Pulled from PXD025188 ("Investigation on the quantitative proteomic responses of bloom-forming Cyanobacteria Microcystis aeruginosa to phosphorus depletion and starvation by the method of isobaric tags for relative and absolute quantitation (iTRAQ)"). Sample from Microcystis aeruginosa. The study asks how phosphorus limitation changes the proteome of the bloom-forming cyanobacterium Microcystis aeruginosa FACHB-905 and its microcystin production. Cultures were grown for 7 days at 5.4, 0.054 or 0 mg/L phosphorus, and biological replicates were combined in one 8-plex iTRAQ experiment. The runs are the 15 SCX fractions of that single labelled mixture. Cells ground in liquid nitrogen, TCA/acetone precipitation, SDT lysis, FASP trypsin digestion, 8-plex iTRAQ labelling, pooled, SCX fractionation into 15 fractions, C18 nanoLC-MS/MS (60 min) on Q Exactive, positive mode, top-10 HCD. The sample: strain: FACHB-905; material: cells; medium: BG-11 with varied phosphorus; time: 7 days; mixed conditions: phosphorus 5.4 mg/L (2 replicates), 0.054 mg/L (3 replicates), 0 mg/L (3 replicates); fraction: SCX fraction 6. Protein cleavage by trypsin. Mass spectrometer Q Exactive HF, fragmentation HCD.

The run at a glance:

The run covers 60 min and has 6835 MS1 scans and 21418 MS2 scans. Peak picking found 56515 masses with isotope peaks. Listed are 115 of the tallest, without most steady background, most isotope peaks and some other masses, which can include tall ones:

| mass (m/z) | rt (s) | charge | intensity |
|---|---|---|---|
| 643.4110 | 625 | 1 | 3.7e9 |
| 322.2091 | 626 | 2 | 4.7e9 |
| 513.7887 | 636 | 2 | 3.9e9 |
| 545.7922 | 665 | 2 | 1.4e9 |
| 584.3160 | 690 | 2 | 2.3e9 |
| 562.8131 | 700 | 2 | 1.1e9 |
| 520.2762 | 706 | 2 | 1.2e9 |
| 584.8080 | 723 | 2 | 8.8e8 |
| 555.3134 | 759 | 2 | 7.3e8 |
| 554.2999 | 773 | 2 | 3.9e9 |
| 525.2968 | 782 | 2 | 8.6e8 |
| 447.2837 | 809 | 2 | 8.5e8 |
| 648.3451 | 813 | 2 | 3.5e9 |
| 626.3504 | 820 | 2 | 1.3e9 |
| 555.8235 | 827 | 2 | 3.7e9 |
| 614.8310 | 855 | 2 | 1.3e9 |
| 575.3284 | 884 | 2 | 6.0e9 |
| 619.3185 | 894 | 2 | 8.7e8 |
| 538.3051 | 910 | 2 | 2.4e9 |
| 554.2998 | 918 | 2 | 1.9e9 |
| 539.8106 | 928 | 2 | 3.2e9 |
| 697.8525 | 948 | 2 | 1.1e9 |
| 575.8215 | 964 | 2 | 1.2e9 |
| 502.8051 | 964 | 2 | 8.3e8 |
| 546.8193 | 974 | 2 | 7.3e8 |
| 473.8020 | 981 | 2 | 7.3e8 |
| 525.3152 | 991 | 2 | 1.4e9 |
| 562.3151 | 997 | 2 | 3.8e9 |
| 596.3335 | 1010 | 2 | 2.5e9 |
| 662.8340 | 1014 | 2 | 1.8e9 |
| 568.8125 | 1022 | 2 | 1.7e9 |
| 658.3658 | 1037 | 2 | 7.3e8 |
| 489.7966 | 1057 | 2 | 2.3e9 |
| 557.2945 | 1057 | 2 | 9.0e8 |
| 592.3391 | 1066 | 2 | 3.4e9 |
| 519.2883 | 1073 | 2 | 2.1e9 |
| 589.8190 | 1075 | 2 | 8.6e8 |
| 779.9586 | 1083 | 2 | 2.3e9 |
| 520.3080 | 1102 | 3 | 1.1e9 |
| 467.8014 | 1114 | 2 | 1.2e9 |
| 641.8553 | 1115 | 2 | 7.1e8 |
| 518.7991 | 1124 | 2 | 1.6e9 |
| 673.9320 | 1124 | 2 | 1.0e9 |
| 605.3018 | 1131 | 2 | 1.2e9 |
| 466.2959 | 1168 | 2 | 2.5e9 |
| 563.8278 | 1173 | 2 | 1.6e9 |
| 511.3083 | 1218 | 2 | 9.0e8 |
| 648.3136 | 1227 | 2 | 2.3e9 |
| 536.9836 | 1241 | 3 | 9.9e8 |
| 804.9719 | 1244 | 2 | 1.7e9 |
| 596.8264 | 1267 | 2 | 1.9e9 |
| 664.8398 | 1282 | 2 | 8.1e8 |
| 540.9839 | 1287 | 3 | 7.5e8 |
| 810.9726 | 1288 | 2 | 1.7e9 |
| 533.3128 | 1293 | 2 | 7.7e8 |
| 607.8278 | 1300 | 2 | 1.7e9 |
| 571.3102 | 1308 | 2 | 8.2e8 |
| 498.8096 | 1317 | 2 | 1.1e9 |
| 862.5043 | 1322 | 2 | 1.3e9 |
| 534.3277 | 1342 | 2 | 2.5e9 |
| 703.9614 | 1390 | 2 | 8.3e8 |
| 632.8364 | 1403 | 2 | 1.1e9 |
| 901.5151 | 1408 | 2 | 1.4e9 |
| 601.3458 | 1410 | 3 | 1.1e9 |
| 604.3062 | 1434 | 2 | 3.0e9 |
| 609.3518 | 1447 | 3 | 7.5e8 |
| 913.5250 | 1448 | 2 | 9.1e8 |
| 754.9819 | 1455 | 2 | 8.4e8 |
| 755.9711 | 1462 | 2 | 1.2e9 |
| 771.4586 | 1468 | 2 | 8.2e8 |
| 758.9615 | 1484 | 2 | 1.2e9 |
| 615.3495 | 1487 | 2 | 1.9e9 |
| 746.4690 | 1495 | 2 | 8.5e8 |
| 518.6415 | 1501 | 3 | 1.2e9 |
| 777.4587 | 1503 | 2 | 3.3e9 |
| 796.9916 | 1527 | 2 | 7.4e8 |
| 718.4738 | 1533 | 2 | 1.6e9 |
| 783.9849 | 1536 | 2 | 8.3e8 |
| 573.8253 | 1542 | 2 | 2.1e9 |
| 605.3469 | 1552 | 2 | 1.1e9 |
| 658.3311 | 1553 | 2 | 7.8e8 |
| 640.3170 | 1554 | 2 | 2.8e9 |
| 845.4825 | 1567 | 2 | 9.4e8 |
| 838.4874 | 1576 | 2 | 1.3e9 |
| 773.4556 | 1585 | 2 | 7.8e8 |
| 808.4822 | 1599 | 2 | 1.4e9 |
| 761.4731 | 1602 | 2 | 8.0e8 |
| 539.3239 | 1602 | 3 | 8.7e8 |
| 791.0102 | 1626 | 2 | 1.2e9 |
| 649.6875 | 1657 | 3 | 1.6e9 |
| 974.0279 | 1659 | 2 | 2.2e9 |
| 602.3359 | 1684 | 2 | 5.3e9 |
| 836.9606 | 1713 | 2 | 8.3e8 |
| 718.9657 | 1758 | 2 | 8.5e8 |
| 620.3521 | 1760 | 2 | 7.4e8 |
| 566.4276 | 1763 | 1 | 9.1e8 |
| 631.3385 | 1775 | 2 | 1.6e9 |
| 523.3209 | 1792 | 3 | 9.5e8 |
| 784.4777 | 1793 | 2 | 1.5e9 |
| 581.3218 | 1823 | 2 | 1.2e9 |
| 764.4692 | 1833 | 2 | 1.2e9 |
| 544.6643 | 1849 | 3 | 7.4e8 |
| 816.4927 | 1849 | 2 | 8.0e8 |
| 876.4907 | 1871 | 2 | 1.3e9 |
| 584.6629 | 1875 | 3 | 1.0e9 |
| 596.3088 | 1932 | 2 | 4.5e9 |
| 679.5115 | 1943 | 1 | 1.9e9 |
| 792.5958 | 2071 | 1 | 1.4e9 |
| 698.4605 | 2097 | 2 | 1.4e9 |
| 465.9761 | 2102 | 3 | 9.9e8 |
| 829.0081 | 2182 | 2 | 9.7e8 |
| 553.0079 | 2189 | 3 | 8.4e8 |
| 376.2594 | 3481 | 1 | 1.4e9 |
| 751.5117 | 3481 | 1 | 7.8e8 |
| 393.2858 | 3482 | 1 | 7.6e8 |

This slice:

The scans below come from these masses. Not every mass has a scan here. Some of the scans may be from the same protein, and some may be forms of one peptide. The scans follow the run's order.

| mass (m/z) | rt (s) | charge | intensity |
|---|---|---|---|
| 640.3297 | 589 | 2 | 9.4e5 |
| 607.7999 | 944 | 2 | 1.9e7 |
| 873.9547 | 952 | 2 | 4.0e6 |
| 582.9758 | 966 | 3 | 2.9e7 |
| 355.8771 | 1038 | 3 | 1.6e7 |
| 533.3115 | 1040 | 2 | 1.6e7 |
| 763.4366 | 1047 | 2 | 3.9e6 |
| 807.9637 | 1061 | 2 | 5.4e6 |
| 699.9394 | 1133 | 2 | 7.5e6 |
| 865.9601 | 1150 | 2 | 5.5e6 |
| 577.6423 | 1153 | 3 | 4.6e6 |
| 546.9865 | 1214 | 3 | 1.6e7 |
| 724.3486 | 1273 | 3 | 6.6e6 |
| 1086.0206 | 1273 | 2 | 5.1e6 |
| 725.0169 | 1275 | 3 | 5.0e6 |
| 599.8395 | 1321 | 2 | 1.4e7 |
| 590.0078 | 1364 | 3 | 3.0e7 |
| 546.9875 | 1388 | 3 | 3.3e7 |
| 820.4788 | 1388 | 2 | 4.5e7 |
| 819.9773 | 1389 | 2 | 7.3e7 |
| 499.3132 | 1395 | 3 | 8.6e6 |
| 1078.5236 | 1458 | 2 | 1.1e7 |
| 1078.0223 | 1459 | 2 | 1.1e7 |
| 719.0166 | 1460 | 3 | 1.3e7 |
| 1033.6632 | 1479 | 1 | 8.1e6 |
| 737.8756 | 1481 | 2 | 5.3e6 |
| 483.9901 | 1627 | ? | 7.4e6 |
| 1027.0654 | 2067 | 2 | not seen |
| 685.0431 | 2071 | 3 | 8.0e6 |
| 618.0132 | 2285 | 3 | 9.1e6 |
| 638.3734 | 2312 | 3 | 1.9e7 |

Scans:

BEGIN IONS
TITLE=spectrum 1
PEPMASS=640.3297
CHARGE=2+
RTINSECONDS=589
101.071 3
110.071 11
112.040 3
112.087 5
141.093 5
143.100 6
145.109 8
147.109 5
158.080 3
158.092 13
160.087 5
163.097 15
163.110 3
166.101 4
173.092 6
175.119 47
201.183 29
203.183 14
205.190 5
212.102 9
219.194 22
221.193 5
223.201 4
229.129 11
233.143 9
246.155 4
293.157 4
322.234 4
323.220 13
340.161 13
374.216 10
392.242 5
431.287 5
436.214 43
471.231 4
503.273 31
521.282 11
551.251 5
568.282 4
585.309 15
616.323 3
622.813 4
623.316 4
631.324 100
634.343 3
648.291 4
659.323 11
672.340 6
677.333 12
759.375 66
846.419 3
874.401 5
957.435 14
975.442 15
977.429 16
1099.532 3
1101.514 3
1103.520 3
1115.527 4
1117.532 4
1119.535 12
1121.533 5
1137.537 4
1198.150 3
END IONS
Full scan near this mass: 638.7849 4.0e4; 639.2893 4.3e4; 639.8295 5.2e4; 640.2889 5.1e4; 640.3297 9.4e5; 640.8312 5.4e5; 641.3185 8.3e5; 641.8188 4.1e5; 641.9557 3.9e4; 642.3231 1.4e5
Peaks accounted for: no ion series assigned
Top hit: no peptide assigned

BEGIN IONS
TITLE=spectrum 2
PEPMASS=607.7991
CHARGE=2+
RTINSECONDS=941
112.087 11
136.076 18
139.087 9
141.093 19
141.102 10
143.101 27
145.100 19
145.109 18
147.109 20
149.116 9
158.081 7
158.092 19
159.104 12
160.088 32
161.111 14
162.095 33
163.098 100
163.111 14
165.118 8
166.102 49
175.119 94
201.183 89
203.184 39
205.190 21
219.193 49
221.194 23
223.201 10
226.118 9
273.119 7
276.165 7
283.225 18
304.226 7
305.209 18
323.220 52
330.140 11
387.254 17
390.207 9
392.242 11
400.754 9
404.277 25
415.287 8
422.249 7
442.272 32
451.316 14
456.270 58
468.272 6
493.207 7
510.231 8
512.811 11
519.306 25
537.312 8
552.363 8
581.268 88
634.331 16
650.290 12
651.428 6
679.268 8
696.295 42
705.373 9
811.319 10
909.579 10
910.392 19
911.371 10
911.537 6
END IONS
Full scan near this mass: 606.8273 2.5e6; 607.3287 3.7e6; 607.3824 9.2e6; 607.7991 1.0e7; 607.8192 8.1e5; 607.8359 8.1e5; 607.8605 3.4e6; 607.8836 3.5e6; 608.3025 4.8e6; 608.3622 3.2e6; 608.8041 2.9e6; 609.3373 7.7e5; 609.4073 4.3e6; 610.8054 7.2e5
Peaks accounted for: 175.12 y1 +R, 510.23 y4 +YGD, 581.27 y5 +A, 696.30 y6 +N[Deamidated], 811.32 y7 +D, 404.28 b1 +[iTRAQ8plex]-V, 519.31 b2 +D, 634.33 b3 +N[Deamidated], 705.37 b4 +A, 158.09 y1-NH3, 273.12 y2-NH3, 330.14 y3-NH3, 493.21 y4-NH3, 679.27 y6-NH3, 112.09 immonium R-NH3, 136.08 immonium Y
Top hit: [iTRAQ8plex]-VDN[Deamidated]AYGDR, secure, 99%
From: Glycine dehydrogenase (decarboxylating) (gcvP, B0JQ00)

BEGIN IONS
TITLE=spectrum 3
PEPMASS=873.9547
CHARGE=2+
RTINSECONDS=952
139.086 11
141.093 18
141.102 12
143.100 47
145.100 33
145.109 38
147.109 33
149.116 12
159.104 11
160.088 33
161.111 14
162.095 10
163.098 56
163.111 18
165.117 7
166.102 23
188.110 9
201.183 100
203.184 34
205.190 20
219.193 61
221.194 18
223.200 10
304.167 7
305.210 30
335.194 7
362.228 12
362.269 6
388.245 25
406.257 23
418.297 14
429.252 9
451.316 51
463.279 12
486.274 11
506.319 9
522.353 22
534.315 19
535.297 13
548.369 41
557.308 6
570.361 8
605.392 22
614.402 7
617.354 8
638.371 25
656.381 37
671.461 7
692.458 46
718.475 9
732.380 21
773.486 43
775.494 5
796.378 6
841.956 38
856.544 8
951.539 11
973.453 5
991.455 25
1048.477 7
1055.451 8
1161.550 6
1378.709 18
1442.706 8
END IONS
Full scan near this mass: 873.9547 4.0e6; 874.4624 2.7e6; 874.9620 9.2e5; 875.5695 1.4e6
Peaks accounted for: 451.32 y1 +K[iTRAQ8plex], 522.35 y2 +A, 692.46 y4 +GI, 951.54 y7 +SGD, 406.26 b1 +[iTRAQ8plex]-T, 463.28 b2 +G, 534.32 b3 +A, 796.38 b5 +M[Oxidation]D, 1055.45 b8 +SGD, 617.35 b4-CH4SO, 732.38 b5-CH4SO, 991.46 b8-CH4SO, 1048.48 b9-CH4SO, 506.32 a3, 841.96 p-CH4SO++, 305.21 intact tag
Top hit: [iTRAQ8plex]-TGAM[Oxidation]DSGDGIAK[iTRAQ8plex], secure, 99%
From: Photosystem II CP47 reaction center protein (psbB, B0JLU7)

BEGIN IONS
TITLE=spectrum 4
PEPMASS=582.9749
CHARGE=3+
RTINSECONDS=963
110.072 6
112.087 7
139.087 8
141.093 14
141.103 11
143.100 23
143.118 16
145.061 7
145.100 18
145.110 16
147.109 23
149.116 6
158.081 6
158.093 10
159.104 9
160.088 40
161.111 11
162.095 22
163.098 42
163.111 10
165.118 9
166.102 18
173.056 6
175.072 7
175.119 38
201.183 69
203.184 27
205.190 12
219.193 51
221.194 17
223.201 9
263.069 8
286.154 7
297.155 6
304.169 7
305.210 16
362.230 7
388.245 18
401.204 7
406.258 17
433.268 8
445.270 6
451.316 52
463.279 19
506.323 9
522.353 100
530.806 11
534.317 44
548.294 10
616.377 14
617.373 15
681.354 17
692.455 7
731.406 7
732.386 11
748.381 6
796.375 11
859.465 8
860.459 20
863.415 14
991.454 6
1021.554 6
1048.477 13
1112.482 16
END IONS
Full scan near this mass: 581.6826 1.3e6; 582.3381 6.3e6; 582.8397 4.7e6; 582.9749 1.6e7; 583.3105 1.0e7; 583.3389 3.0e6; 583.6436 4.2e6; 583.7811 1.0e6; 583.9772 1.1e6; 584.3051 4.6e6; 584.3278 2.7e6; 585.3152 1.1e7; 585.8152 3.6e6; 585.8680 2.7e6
Same neutral mass as scan 3, in a different charge state and at about the same time. Recurring here: that scan's b1, b2, b3, b5, y1, y2 and y4.
Peaks accounted for: 451.32 y1 +K[iTRAQ8plex], 522.35 y2 +A, 692.46 y4 +GI, 406.26 b1 +[iTRAQ8plex]-T, 463.28 b2 +G, 534.32 b3 +A, 681.35 b4 +M[Oxidation], 796.38 b5 +D, 1112.48 b9, 445.27 b2-H2O, 991.45 b8-CH4SO, 1048.48 b9-CH4SO, 506.32 a3, 305.21 intact tag
Top hit: [iTRAQ8plex]-TGAM[Oxidation]DSGDGIAK[iTRAQ8plex], secure, 99%
From: Photosystem II CP47 reaction center protein (psbB, B0JLU7)

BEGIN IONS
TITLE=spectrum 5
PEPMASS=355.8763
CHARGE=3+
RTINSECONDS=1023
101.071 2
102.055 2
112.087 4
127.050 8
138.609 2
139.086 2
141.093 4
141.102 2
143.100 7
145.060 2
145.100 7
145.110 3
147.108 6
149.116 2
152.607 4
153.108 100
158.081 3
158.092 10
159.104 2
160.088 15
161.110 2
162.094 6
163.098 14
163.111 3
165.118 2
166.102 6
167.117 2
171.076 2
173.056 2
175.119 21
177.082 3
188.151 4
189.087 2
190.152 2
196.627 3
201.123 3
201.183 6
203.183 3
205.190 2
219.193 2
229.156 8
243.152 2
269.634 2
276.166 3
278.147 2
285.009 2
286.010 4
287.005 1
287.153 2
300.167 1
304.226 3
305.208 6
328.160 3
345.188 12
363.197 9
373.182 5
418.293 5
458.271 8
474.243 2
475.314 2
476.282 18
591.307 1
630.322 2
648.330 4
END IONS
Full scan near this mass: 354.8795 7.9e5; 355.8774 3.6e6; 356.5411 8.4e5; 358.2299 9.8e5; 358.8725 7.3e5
Peaks accounted for: 175.12 y1 +R, 276.17 y2 +T, 363.20 y3 +S, 476.28 y4 +L, 591.31 y5 +D, 648.33 y6 +G, 418.29 b1 +[iTRAQ8plex]-L, 475.31 b2 +G, 158.09 y1-NH3, 345.19 y3-H2O, 458.27 y4-H2O, 287.15 y5-H2O++, 630.32 y6-H2O, 112.09 immonium R-NH3
Top hit: [iTRAQ8plex]-LGDLSTR, probable, 95%
From: Photosystem II CP47 reaction center protein (psbB, B0JLU7)

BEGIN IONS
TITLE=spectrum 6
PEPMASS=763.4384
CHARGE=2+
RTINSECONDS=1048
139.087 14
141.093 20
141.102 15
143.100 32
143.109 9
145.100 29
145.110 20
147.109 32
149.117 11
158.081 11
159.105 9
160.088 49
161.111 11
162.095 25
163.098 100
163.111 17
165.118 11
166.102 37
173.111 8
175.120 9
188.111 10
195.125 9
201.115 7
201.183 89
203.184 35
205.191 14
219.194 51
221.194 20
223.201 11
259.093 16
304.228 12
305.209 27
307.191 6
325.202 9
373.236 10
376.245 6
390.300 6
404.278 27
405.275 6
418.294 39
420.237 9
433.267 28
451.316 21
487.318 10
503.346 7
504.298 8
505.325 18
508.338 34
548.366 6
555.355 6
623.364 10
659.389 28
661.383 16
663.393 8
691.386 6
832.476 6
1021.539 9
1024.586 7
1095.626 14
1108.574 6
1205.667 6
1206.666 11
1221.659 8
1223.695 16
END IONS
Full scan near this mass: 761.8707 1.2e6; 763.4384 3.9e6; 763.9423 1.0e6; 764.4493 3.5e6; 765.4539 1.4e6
Peaks accounted for: 451.32 y1 +K[iTRAQ8plex], 508.34 y2 +G, 623.36 y3 +N[Deamidated], 1021.54 y7, 1108.57 y8 +S, 418.29 b1 +[iTRAQ8plex]-L, 505.33 b2 +S, 832.48 b5 +PET, 487.32 b2-H2O, 390.30 a1, 305.21 intact tag
Top hit: [iTRAQ8plex]-LSPETAN[Deamidated]GK[iTRAQ8plex], favoured, 80%; alternatively other, outside chance, 20%
From: Glycine dehydrogenase (decarboxylating) (gcvP, B0JQ00), if the peptide is right

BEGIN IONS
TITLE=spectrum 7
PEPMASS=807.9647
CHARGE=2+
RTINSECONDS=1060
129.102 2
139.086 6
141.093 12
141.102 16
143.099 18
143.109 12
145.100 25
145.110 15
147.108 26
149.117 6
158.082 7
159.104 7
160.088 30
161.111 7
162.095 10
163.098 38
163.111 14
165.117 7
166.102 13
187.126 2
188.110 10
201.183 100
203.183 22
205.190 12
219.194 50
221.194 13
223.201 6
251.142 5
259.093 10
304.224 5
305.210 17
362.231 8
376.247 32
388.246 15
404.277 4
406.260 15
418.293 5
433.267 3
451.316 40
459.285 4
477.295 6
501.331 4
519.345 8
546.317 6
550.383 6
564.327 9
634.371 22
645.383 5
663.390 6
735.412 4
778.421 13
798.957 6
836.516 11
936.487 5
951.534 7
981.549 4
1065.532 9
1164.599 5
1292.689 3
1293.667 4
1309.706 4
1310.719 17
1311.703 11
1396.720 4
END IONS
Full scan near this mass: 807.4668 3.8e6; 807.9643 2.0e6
Peaks accounted for: 451.32 y1 +K[iTRAQ8plex], 550.38 y2 +V, 981.55 y6, 406.26 b1 +[iTRAQ8plex]-T, 519.35 b2 +I, 634.37 b3 +D, 735.41 b4 +T, 936.49 b6 +SN, 1065.53 b7 +E, 1164.60 b8 +V, 501.33 b2-H2O, 798.96 p-H2O++, 305.21 intact tag
Top hit: [iTRAQ8plex]-TIDTSNEVK[iTRAQ8plex], probable, 90%
From: Large ribosomal subunit protein uL22 (rplV, B0JHZ8)

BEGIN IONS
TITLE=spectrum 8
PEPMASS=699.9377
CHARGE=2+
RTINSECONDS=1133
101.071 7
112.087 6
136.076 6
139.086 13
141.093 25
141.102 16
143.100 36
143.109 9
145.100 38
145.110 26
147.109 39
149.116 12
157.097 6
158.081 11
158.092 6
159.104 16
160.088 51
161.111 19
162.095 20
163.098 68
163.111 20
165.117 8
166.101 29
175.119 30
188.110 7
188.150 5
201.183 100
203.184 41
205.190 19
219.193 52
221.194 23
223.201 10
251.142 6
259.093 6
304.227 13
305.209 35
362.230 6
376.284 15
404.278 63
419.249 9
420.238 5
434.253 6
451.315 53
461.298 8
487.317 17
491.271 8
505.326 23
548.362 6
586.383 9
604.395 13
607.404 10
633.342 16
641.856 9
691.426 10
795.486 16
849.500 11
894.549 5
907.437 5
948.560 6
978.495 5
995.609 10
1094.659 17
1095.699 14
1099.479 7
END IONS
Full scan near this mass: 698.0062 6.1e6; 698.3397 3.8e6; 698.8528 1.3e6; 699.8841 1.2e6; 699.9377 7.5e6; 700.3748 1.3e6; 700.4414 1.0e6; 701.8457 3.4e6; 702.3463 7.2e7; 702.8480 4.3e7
Peaks accounted for: 451.32 y1 +K[iTRAQ8plex], 607.40 y3 +GV, 795.49 y5 +ST, 894.55 y6 +V, 995.61 y7 +T, 404.28 b1 +[iTRAQ8plex]-V, 505.33 b2 +T, 604.40 b3 +V, 691.43 b4 +S, 849.50 b6 +TG, 948.56 b7 +V, 487.32 b2-H2O, 586.38 b3-H2O, 376.28 a1, 305.21 intact tag
Top hit: [iTRAQ8plex]-VTVSTGVK[iTRAQ8plex], secure, 99%
From: Glycine dehydrogenase (decarboxylating) (gcvP, B0JQ00)

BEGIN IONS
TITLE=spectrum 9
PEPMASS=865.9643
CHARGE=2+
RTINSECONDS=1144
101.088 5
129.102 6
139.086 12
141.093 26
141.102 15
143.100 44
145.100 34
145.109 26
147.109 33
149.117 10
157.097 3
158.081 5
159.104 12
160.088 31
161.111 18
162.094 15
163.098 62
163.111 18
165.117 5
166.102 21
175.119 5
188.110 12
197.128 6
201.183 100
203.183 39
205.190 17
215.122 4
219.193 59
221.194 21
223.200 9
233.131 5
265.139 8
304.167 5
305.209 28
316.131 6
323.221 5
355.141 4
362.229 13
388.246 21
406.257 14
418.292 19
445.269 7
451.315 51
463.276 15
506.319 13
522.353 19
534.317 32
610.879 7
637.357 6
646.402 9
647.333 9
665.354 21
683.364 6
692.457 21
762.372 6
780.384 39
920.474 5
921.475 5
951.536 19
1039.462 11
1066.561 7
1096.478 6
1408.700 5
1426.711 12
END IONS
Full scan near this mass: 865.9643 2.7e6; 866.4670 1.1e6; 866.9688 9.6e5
Relative to scan 3, the neutral mass is about 15.98 Da lighter. Shared peaks include scan 3's b1, b2, b3, y1, y2, y4 and y7. Shifted by that mass: scan 3's b5 to 780.38, b8 to 1039.46.
Peaks accounted for: 451.32 y1 +K[iTRAQ8plex], 522.35 y2 +A, 692.46 y4 +GI, 951.54 y7 +SGD, 1066.56 y8 +D, 406.26 b1 +[iTRAQ8plex]-T, 463.28 b2 +G, 534.32 b3 +A, 665.35 b4 +M, 780.38 b5 +D, 1039.46 b8 +SGD, 1096.48 b9 +G, 445.27 b2-H2O, 762.37 b5-H2O, 506.32 a3, 637.36 a4, 305.21 intact tag
Top hit: [iTRAQ8plex]-TGAMDSGDGIAK[iTRAQ8plex], secure, 99%
From: Photosystem II CP47 reaction center protein (psbB, B0JLU7)

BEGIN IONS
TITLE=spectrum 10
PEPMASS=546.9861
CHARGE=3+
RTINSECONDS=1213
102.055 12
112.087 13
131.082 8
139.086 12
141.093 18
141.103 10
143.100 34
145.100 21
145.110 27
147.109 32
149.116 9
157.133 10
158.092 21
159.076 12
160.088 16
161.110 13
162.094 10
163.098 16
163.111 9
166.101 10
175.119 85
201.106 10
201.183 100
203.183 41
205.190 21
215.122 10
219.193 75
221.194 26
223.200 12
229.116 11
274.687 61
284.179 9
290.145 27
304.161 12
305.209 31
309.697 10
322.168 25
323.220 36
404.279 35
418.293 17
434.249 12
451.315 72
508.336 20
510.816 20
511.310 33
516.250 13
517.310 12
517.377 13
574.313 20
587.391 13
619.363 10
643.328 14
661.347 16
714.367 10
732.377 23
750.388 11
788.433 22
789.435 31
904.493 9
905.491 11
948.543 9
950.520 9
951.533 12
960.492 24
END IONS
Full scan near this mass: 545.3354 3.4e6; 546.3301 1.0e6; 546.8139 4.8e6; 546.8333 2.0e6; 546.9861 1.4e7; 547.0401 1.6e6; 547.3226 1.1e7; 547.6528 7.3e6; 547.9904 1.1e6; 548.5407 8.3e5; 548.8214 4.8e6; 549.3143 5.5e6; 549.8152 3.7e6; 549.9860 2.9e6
Peaks accounted for: 451.32 y1 +K[iTRAQ8plex], 274.69 y2++ +P, 750.39 b5, 574.31 b3-H2O, 661.35 b4-H2O, 732.38 b5-H2O, 960.49 b7-H2O, 102.06 immonium E
Top hit: [iTRAQ8plex]-TGESALDLPK[iTRAQ8plex], uncertain, 60%; alternatively other, uncertain, 40%
From: Photosystem II CP47 reaction center protein (psbB, B0JLU7), if the peptide is right

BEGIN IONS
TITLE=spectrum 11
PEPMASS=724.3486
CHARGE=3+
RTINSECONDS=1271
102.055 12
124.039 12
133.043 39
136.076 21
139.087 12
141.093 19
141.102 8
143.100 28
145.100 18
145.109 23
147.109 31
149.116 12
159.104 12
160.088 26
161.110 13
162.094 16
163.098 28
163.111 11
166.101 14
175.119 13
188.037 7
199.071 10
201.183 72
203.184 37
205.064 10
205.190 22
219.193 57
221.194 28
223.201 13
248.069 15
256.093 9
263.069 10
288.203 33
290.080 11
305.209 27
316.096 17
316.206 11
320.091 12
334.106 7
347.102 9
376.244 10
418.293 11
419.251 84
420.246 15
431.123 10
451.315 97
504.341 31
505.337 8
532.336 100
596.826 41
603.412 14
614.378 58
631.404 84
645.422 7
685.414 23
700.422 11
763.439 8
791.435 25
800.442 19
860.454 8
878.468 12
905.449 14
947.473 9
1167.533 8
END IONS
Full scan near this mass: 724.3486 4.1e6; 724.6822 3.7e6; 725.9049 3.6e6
Peaks accounted for: 451.32 y1 +K[iTRAQ8plex], 614.38 y2 +Y, 685.41 y3 +A, 800.44 y4 +D, 947.47 y5 +M[Oxidation], 419.25 b1 +[iTRAQ8plex]-N, 532.34 b2 +L, 631.40 b3 +V, 791.44 b4 +C[Carbamidomethyl], 878.47 b5 +S, 1167.53 b7 +C[Carbamidomethyl]E, 860.45 b5-H2O, 504.34 a2, 603.41 a3, 763.44 a4, 316.10 internal-EGM[Oxidation]-H2O, 320.09 internal-GM[Oxidation]D, 334.11 internal-EGM[Oxidation], 347.10 internal-C[Carbamidomethyl]EG, 102.06 immonium E, 133.04 immonium C(cam), 136.08 immonium Y, 305.21 intact tag
Top hit: [iTRAQ8plex]-NLVC[Carbamidomethyl]SC[Carbamidomethyl]EGM[Oxidation]DAYK[iTRAQ8plex], secure, 99%
From: Glycine dehydrogenase (decarboxylating) (gcvP, B0JQ00)

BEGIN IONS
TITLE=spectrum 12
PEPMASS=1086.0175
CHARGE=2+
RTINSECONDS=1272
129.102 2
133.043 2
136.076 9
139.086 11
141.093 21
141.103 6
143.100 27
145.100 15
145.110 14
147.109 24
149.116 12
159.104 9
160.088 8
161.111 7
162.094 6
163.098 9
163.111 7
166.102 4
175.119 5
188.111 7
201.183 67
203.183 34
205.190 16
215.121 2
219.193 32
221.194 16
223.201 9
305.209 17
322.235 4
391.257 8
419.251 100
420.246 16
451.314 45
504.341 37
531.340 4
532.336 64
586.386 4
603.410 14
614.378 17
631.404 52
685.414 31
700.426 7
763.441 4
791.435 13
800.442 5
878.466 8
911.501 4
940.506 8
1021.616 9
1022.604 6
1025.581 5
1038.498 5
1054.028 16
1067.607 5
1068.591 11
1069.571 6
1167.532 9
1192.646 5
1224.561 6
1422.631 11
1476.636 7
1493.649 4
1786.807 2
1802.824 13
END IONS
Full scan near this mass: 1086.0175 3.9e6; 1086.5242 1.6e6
Same neutral mass as scan 11, in a different charge state and at about the same time. Recurring here: scan 11's b3, b4, b5, b7, y1, y2, y3 and y4.
Peaks accounted for: 451.31 y1 +K[iTRAQ8plex], 614.38 y2 +Y, 685.41 y3 +A, 800.44 y4 +D, 419.25 b1 +[iTRAQ8plex]-N, 532.34 b2 +L, 631.40 b3 +V, 791.44 b4 +C[Carbamidomethyl], 878.47 b5 +S, 1038.50 b6 +C[Carbamidomethyl], 1167.53 b7 +E, 1224.56 b8 +G, 1476.64 y10-CH4SO, 1493.65 b11-CH4SO, 391.26 a1, 504.34 a2, 603.41 a3, 763.44 a4, 133.04 immonium C(cam), 136.08 immonium Y, 305.21 intact tag
Top hit: [iTRAQ8plex]-NLVC[Carbamidomethyl]SC[Carbamidomethyl]EGM[Oxidation]DAYK[iTRAQ8plex], secure, 99%
From: Glycine dehydrogenase (decarboxylating) (gcvP, B0JQ00)

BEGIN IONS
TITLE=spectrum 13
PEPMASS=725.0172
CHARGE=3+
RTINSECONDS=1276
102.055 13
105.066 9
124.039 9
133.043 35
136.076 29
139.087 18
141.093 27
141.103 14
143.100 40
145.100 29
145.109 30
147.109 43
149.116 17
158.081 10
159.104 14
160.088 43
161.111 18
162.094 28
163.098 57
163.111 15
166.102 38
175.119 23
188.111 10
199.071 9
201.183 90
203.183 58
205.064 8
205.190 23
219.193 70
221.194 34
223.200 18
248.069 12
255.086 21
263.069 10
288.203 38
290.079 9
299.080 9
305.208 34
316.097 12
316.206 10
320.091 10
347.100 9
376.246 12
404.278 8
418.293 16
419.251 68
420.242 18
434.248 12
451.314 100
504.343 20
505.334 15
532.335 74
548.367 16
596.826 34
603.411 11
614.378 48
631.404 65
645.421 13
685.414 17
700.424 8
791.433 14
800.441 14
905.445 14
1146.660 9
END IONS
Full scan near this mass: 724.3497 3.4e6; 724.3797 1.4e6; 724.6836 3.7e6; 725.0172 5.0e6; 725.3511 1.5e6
Peaks accounted for: 451.31 y1 +K[iTRAQ8plex], 614.38 y2 +Y, 685.41 y3 +A, 800.44 y4 +D, 419.25 b1 +[iTRAQ8plex]-N, 532.34 b2 +L, 631.40 b3 +V, 791.43 b4 +C[Carbamidomethyl], 504.34 a2, 603.41 a3, 320.09 internal-GM[Oxidation]D, 347.10 internal-C[Carbamidomethyl]EG, 102.06 immonium E, 133.04 immonium C(cam), 136.08 immonium Y, 305.21 intact tag
Top hit: [iTRAQ8plex]-NLVC[Carbamidomethyl]SC[Carbamidomethyl]EGM[Oxidation]DAYK[iTRAQ8plex] selected as M+2, secure, 99%
From: Glycine dehydrogenase (decarboxylating) (gcvP, B0JQ00)

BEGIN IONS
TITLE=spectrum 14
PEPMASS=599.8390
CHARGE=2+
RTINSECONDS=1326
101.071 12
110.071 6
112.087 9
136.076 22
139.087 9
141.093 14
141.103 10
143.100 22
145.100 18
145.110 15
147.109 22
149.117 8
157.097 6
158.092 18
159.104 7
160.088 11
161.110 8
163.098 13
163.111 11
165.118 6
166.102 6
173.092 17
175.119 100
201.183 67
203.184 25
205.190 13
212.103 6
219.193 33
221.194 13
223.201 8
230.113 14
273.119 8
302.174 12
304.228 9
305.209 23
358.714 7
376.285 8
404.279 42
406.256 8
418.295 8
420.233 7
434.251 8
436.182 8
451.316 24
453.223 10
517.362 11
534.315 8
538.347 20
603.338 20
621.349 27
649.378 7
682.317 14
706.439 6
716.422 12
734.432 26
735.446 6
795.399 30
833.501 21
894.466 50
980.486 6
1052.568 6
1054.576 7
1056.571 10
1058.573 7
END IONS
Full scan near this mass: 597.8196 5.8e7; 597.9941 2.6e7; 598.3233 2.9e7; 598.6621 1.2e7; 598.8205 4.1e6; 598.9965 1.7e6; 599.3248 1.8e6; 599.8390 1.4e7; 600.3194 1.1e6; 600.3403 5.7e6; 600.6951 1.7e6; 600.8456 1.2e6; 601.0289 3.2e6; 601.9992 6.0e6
Peaks accounted for: no ion series assigned
Top hit: unknown

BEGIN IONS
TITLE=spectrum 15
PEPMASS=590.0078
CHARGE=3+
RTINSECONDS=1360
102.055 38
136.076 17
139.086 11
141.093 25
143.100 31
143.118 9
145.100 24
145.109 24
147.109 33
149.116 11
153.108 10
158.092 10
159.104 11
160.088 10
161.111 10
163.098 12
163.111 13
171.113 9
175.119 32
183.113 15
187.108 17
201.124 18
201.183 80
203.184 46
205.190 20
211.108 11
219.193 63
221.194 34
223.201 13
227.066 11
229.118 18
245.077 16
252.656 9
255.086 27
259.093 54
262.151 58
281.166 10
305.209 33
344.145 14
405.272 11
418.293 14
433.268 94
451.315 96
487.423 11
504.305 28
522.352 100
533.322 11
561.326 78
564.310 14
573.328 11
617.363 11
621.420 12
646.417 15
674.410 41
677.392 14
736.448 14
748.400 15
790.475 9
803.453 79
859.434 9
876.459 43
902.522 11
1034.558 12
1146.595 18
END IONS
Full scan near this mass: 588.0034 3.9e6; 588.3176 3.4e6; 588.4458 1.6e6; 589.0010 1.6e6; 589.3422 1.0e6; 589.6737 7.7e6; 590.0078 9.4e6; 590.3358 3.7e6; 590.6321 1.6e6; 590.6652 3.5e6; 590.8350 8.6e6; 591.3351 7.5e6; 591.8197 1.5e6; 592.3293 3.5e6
Peaks accounted for: 451.32 y1 +K[iTRAQ8plex], 522.35 y2 +A, 621.42 y3 +V, 736.45 y4 +D, 433.27 b1 +[iTRAQ8plex]-Q, 504.31 b2 +A, 561.33 b3 +G, 674.41 b4 +I, 803.45 b5 +E, 902.52 b6 +V, 1146.60 b8 +ED, 405.27 a1, 646.42 a4, 344.15 internal-VED, 102.06 immonium E, 305.21 intact tag
Top hit: [iTRAQ8plex]-QAGIEVEDVAK[iTRAQ8plex] selected as M+1, secure, 99%
From: Glycine dehydrogenase (decarboxylating) (gcvP, B0JQ00)

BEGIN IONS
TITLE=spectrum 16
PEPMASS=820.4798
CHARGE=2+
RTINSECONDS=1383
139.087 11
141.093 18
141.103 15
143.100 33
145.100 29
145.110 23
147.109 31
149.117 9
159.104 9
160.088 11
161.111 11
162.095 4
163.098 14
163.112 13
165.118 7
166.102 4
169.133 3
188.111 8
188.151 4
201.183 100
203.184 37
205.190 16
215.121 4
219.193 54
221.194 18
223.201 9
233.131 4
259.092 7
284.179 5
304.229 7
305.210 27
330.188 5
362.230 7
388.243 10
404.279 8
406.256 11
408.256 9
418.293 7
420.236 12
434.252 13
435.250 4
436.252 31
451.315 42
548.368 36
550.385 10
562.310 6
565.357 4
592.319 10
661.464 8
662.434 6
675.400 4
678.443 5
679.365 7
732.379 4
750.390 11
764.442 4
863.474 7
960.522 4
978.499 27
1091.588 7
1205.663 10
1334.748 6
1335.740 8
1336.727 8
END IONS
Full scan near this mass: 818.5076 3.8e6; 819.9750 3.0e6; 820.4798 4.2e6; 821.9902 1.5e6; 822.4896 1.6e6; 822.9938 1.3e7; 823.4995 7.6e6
Peaks accounted for: 451.32 y1 +K[iTRAQ8plex], 548.37 y2 +P, 661.46 y3 +L, 406.26 b1 +[iTRAQ8plex]-T, 592.32 b3 +GE, 679.37 b4 +S, 750.39 b5 +A, 863.47 b6 +L, 978.50 b7 +D, 1091.59 b8 +L, 732.38 b5-H2O, 305.21 intact tag
Top hit: [iTRAQ8plex]-TGESALDLPK[iTRAQ8plex] selected as M+1, secure, 99%
From: Photosystem II CP47 reaction center protein (psbB, B0JLU7)

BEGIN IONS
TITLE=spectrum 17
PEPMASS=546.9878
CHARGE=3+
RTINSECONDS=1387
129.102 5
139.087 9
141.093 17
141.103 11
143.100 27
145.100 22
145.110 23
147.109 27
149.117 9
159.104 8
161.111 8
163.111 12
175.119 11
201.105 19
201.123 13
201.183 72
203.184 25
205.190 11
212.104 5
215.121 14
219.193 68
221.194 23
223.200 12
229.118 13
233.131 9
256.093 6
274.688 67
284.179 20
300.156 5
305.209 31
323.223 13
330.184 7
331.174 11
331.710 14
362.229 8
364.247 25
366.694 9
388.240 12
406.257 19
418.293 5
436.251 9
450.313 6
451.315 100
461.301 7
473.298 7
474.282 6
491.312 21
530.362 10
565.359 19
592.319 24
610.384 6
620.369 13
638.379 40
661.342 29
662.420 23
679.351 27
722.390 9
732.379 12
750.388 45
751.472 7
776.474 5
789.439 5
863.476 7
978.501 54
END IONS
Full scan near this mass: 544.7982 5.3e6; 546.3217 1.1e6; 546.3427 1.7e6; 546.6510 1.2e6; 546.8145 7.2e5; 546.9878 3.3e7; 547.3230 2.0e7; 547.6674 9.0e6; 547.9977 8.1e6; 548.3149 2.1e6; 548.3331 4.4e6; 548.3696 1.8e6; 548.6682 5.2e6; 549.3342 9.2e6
Peaks accounted for: 451.32 y1 +K[iTRAQ8plex], 274.69 y2++ +P, 776.47 y4 +DL, 406.26 b1 +[iTRAQ8plex]-T, 592.32 b3 +GE, 679.35 b4 +S, 750.39 b5 +A, 863.48 b6 +L, 978.50 b7 +D, 661.34 b4-H2O, 732.38 b5-H2O, 722.39 a5, 300.16 internal-ALD, 305.21 intact tag
Top hit: [iTRAQ8plex]-TGESALDLPK[iTRAQ8plex], secure, 99%
From: Photosystem II CP47 reaction center protein (psbB, B0JLU7)

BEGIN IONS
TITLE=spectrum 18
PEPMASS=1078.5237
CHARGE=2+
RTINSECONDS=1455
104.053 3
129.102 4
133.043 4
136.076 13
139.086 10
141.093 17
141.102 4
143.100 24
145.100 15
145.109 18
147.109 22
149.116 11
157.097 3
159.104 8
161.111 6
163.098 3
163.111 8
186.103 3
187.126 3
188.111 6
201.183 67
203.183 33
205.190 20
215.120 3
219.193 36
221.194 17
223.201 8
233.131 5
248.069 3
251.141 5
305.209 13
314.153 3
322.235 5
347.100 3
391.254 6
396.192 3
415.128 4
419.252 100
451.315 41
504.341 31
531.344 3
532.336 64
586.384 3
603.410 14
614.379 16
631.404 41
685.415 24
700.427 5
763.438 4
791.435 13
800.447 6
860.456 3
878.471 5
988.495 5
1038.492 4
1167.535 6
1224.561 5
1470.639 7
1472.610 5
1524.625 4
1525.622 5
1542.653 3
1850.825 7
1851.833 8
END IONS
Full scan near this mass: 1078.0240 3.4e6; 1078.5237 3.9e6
Peaks accounted for: 451.32 y1 +K[iTRAQ8plex], 614.38 y2 +Y, 685.42 y3 +A, 800.45 y4 +D, 988.50 y6 +GM, 1524.63 y10, 419.25 b1 +[iTRAQ8plex]-N, 532.34 b2 +L, 631.40 b3 +V, 791.44 b4 +C[Carbamidomethyl], 878.47 b5 +S, 1038.49 b6 +C[Carbamidomethyl], 1167.54 b7 +E, 1224.56 b8 +G, 1470.64 b10 +MD, 860.46 b5-H2O, 391.25 a1, 504.34 a2, 603.41 a3, 763.44 a4, 248.07 internal-C[Carbamidomethyl]S, 347.10 internal-C[Carbamidomethyl]EG, 104.05 immonium M, 133.04 immonium C(cam), 136.08 immonium Y, 305.21 intact tag, 1525.62 y10 iso1
Top hit: [iTRAQ8plex]-NLVC[Carbamidomethyl]SC[Carbamidomethyl]EGMDAYK[iTRAQ8plex] selected as M+1, secure, 99%
From: Glycine dehydrogenase (decarboxylating) (gcvP, B0JQ00)

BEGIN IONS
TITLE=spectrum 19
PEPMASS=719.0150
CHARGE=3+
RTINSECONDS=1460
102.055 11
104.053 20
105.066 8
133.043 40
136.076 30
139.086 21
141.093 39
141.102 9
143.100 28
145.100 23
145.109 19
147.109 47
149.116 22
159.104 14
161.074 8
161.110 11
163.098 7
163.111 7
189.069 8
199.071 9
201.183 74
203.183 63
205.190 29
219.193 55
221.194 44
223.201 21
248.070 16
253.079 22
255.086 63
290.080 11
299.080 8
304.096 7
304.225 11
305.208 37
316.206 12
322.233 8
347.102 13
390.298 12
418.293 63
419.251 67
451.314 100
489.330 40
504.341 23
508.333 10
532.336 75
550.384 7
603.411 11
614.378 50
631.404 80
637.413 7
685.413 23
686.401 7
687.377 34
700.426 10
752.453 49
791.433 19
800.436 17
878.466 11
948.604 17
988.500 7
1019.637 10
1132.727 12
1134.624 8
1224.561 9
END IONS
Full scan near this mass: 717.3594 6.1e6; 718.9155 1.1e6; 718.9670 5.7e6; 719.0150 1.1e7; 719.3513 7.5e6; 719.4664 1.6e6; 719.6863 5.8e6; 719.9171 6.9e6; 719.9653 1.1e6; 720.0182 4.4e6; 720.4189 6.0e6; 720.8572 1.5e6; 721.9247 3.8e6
Against scan 12, this peptide measures about 16.00 Da lighter. Shared peaks include scan 12's b3, b4, b5, b8, y1, y2, y3 and y4.
Peaks accounted for: 451.31 y1 +K[iTRAQ8plex], 614.38 y2 +Y, 685.41 y3 +A, 800.44 y4 +D, 988.50 y6 +GM, 419.25 b1 +[iTRAQ8plex]-N, 532.34 b2 +L, 631.40 b3 +V, 791.43 b4 +C[Carbamidomethyl], 878.47 b5 +S, 1224.56 b8 +C[Carbamidomethyl]EG, 504.34 a2, 603.41 a3, 304.10 internal-GMD, 347.10 internal-C[Carbamidomethyl]EG, 102.06 immonium E, 104.05 immonium M, 133.04 immonium C(cam), 136.08 immonium Y, 305.21 intact tag
Top hit: [iTRAQ8plex]-NLVC[Carbamidomethyl]SC[Carbamidomethyl]EGMDAYK[iTRAQ8plex], secure, 99%
From: Glycine dehydrogenase (decarboxylating) (gcvP, B0JQ00)

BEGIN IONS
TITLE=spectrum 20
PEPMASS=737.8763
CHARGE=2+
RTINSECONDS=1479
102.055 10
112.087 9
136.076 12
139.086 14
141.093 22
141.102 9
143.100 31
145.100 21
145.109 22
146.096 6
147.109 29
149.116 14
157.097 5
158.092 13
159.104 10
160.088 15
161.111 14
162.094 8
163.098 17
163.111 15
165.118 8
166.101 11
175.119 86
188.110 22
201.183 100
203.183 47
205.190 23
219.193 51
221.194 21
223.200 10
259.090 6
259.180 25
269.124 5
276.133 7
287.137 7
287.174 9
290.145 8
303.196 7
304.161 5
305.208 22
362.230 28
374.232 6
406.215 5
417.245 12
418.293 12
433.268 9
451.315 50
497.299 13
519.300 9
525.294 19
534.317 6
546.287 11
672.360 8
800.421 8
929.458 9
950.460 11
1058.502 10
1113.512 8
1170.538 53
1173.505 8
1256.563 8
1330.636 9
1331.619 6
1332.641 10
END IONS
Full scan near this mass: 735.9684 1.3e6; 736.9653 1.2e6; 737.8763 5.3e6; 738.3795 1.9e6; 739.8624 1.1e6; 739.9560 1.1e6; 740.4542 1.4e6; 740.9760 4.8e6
Peaks accounted for: 175.12 y1 +R, 304.16 y2 +E, 417.25 y3 +I, 546.29 y4 +E, 950.46 y7 +FQE, 1113.51 y8 +Y, 362.23 b1 +[iTRAQ8plex]-G, 525.29 b2 +Y, 672.36 b3 +F, 800.42 b4 +Q, 929.46 b5 +E, 1058.50 b6 +E, 158.09 y1-NH3, 287.14 y2-NH3, 497.30 a2, 102.06 immonium E, 112.09 immonium R-NH3, 136.08 immonium Y
Top hit: [iTRAQ8plex]-GYFQEEIER, secure, 99%
From: Photosystem II CP47 reaction center protein (psbB, B0JLU7)

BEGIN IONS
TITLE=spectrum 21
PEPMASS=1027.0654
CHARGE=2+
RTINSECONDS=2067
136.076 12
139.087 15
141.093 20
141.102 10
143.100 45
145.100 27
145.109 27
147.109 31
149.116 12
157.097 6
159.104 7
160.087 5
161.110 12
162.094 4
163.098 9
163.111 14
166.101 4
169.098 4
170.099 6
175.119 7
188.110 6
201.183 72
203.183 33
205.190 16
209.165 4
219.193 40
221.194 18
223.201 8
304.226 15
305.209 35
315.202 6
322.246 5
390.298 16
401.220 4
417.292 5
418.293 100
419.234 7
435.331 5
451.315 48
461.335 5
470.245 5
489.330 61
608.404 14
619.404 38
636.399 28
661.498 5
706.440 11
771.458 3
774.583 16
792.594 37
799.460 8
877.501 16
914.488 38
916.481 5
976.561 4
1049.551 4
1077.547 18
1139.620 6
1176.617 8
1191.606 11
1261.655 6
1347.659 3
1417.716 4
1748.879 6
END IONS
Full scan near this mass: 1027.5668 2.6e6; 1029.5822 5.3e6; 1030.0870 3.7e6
Peaks accounted for: 451.32 y1 +K[iTRAQ8plex], 619.40 y3 +PA, 706.44 y4 +S, 877.50 y6 +GN, 976.56 y7 +V, 1139.62 y8 +Y, 1417.72 y10 +YD, 418.29 b1 +[iTRAQ8plex]-L, 489.33 b2 +A, 636.40 b3 +F, 799.46 b4 +Y, 914.49 b5 +D, 1077.55 b6 +Y, 1176.62 b7 +V, 390.30 a1, 461.34 a2, 608.40 a3, 1049.55 a6, 141.10 internal-PA-CO, 157.10 internal-VG, 169.10 internal-PA, 136.08 immonium Y, 305.21 intact tag
Top hit: [iTRAQ8plex]-LAFYDYVGNSPAK[iTRAQ8plex], secure, 99%
From: Photosystem II CP47 reaction center protein (psbB, B0JLU7)

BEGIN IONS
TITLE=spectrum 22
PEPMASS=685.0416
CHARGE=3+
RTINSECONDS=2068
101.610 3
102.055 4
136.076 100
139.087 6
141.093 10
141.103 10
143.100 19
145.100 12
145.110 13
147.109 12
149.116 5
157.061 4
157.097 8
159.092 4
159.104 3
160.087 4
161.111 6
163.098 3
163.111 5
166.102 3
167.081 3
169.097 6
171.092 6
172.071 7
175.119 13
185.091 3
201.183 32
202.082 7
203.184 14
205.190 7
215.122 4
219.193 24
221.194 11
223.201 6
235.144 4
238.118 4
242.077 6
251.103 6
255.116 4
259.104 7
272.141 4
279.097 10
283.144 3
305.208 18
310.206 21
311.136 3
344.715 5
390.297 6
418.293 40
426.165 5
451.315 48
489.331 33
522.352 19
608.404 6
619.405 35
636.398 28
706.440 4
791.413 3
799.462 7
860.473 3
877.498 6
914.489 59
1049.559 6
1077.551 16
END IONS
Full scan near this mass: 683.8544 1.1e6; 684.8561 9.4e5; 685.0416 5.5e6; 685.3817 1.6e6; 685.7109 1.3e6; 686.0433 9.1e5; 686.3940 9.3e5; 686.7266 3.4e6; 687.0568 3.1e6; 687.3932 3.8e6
The same neutral mass as scan 21, in a different charge state and at about the same time. Recurring here: scan 21's b3, b4, b5, b6, y1, y3, y4 and y6.
Peaks accounted for: 451.32 y1 +K[iTRAQ8plex], 522.35 y2 +A, 619.41 y3 +P, 310.21 y3++, 706.44 y4 +S, 877.50 y6 +GN, 418.29 b1 +[iTRAQ8plex]-L, 489.33 b2 +A, 636.40 b3 +F, 799.46 b4 +Y, 914.49 b5 +D, 1077.55 b6 +Y, 344.72 y4-H2O++, 860.47 y6-NH3, 390.30 a1, 608.40 a3, 1049.56 a6, 141.10 internal-PA-CO, 157.10 internal-VG, 167.08 internal-SP-H2O, 169.10 internal-PA, 172.07 internal-GN, 185.09 internal-SP, 202.08 internal-NS, 251.10 internal-YD-CO, 259.10 internal-GNS, 279.10 internal-YD, 283.14 internal-FY-CO, 311.14 internal-FY, 426.17 internal-FYD, 136.08 immonium Y, 305.21 intact tag
Top hit: [iTRAQ8plex]-LAFYDYVGNSPAK[iTRAQ8plex], secure, 99%
From: Photosystem II CP47 reaction center protein (psbB, B0JLU7)

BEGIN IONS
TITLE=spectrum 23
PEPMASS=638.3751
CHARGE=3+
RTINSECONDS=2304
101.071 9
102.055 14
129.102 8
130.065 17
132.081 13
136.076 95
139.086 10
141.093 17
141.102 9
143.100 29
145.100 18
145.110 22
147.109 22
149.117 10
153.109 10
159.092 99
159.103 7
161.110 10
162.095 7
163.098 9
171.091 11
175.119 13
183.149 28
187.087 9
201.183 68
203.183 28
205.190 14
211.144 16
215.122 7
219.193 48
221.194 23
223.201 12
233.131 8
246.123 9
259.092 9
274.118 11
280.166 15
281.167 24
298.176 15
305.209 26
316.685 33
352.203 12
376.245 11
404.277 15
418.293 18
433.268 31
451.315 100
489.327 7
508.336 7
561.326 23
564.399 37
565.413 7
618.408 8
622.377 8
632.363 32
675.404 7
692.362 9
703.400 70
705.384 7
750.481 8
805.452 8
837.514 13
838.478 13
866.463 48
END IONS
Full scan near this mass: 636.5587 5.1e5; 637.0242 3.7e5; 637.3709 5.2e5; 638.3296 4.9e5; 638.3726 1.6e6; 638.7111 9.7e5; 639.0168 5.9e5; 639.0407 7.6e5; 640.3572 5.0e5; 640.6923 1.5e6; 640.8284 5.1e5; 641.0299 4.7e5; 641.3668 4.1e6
Peaks accounted for: 451.32 y1 +K[iTRAQ8plex], 564.40 y2 +L, 750.48 y3 +W, 837.51 y4 +S, 433.27 b1 +[iTRAQ8plex]-Q, 561.33 b2 +Q, 632.36 b3 +A, 703.40 b4 +A, 866.46 b5 +Y, 675.40 a4, 183.15 internal-PL-CO, 211.14 internal-PL, 246.12 internal-SW-CO, 274.12 internal-SW, 280.17 internal-PLS-H2O, 298.18 internal-PLS, 101.07 immonium Q, 136.08 immonium Y, 159.09 immonium W, 305.21 intact tag
Top hit: [iTRAQ8plex]-QQAAYPLSWLK[iTRAQ8plex], secure, 99%
From: Glycine dehydrogenase (decarboxylating) (gcvP, B0JQ00)

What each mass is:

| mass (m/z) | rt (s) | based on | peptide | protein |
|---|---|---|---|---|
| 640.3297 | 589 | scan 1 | unlabelled | - |
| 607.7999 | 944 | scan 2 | [iTRAQ8plex]-VDN[Deamidated]AYGDR | gcvP |
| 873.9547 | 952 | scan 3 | [iTRAQ8plex]-TGAM[Oxidation]DSGDGIAK[iTRAQ8plex] | psbB |
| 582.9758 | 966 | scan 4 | [iTRAQ8plex]-TGAM[Oxidation]DSGDGIAK[iTRAQ8plex] | psbB |
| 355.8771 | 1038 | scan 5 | [iTRAQ8plex]-LGDLSTR | psbB |
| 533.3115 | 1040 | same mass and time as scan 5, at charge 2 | [iTRAQ8plex]-LGDLSTR | psbB |
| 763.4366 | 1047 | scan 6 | [iTRAQ8plex]-LSPETAN[Deamidated]GK[iTRAQ8plex] (uncertain) | gcvP, if the peptide is right |
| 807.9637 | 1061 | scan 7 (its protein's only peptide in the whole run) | [iTRAQ8plex]-TIDTSNEVK[iTRAQ8plex] | rplV (rests on one peptide) |
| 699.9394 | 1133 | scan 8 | [iTRAQ8plex]-VTVSTGVK[iTRAQ8plex] | gcvP |
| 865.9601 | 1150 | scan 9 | [iTRAQ8plex]-TGAMDSGDGIAK[iTRAQ8plex] | psbB |
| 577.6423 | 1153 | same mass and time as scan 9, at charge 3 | [iTRAQ8plex]-TGAMDSGDGIAK[iTRAQ8plex] | psbB |
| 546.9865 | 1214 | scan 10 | [iTRAQ8plex]-TGESALDLPK[iTRAQ8plex] (uncertain) | psbB, if the peptide is right |
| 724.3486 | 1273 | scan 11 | [iTRAQ8plex]-NLVC[Carbamidomethyl]SC[Carbamidomethyl]EGM[Oxidation]DAYK[iTRAQ8plex] | gcvP |
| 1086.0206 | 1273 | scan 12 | [iTRAQ8plex]-NLVC[Carbamidomethyl]SC[Carbamidomethyl]EGM[Oxidation]DAYK[iTRAQ8plex] | gcvP |
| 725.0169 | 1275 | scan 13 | [iTRAQ8plex]-NLVC[Carbamidomethyl]SC[Carbamidomethyl]EGM[Oxidation]DAYK[iTRAQ8plex] selected as M+2 | gcvP |
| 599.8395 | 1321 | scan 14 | unlabelled | - |
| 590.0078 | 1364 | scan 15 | [iTRAQ8plex]-QAGIEVEDVAK[iTRAQ8plex] selected as M+1 | gcvP |
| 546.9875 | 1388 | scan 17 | [iTRAQ8plex]-TGESALDLPK[iTRAQ8plex] | psbB |
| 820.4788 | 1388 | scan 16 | [iTRAQ8plex]-TGESALDLPK[iTRAQ8plex] selected as M+1 | psbB |
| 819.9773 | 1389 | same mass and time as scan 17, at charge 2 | [iTRAQ8plex]-TGESALDLPK[iTRAQ8plex] | psbB |
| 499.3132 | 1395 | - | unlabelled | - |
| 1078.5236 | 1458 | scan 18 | [iTRAQ8plex]-NLVC[Carbamidomethyl]SC[Carbamidomethyl]EGMDAYK[iTRAQ8plex] selected as M+1 | gcvP |
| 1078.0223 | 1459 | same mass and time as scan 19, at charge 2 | [iTRAQ8plex]-NLVC[Carbamidomethyl]SC[Carbamidomethyl]EGMDAYK[iTRAQ8plex] | gcvP |
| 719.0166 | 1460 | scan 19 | [iTRAQ8plex]-NLVC[Carbamidomethyl]SC[Carbamidomethyl]EGMDAYK[iTRAQ8plex] | gcvP |
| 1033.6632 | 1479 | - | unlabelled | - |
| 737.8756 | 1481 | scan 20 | [iTRAQ8plex]-GYFQEEIER | psbB |
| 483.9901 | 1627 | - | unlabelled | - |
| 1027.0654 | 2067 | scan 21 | [iTRAQ8plex]-LAFYDYVGNSPAK[iTRAQ8plex] | psbB |
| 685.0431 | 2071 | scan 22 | [iTRAQ8plex]-LAFYDYVGNSPAK[iTRAQ8plex] | psbB |
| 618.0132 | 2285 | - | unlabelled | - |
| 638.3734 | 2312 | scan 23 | [iTRAQ8plex]-QQAAYPLSWLK[iTRAQ8plex] | gcvP |

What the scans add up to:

- Scans 2, 8, 11, 12, 13, 15, 18, 19 and 23: 5 peptides of Glycine dehydrogenase (decarboxylating) (gcvP, B0JQ00). These scans cover residues 407-414, 846-856, 940-950 and 961-981 of its 981 residues. Scan 6 may belong here too.
- Scans 3, 4, 5, 9, 16, 17, 20, 21 and 22: 5 peptides of Photosystem II CP47 reaction center protein (psbB, B0JLU7). These scans cover residues 128-137, 278-286, 309-321, 327-338 and 498-504 of its 508 residues. Scan 10 may belong here too.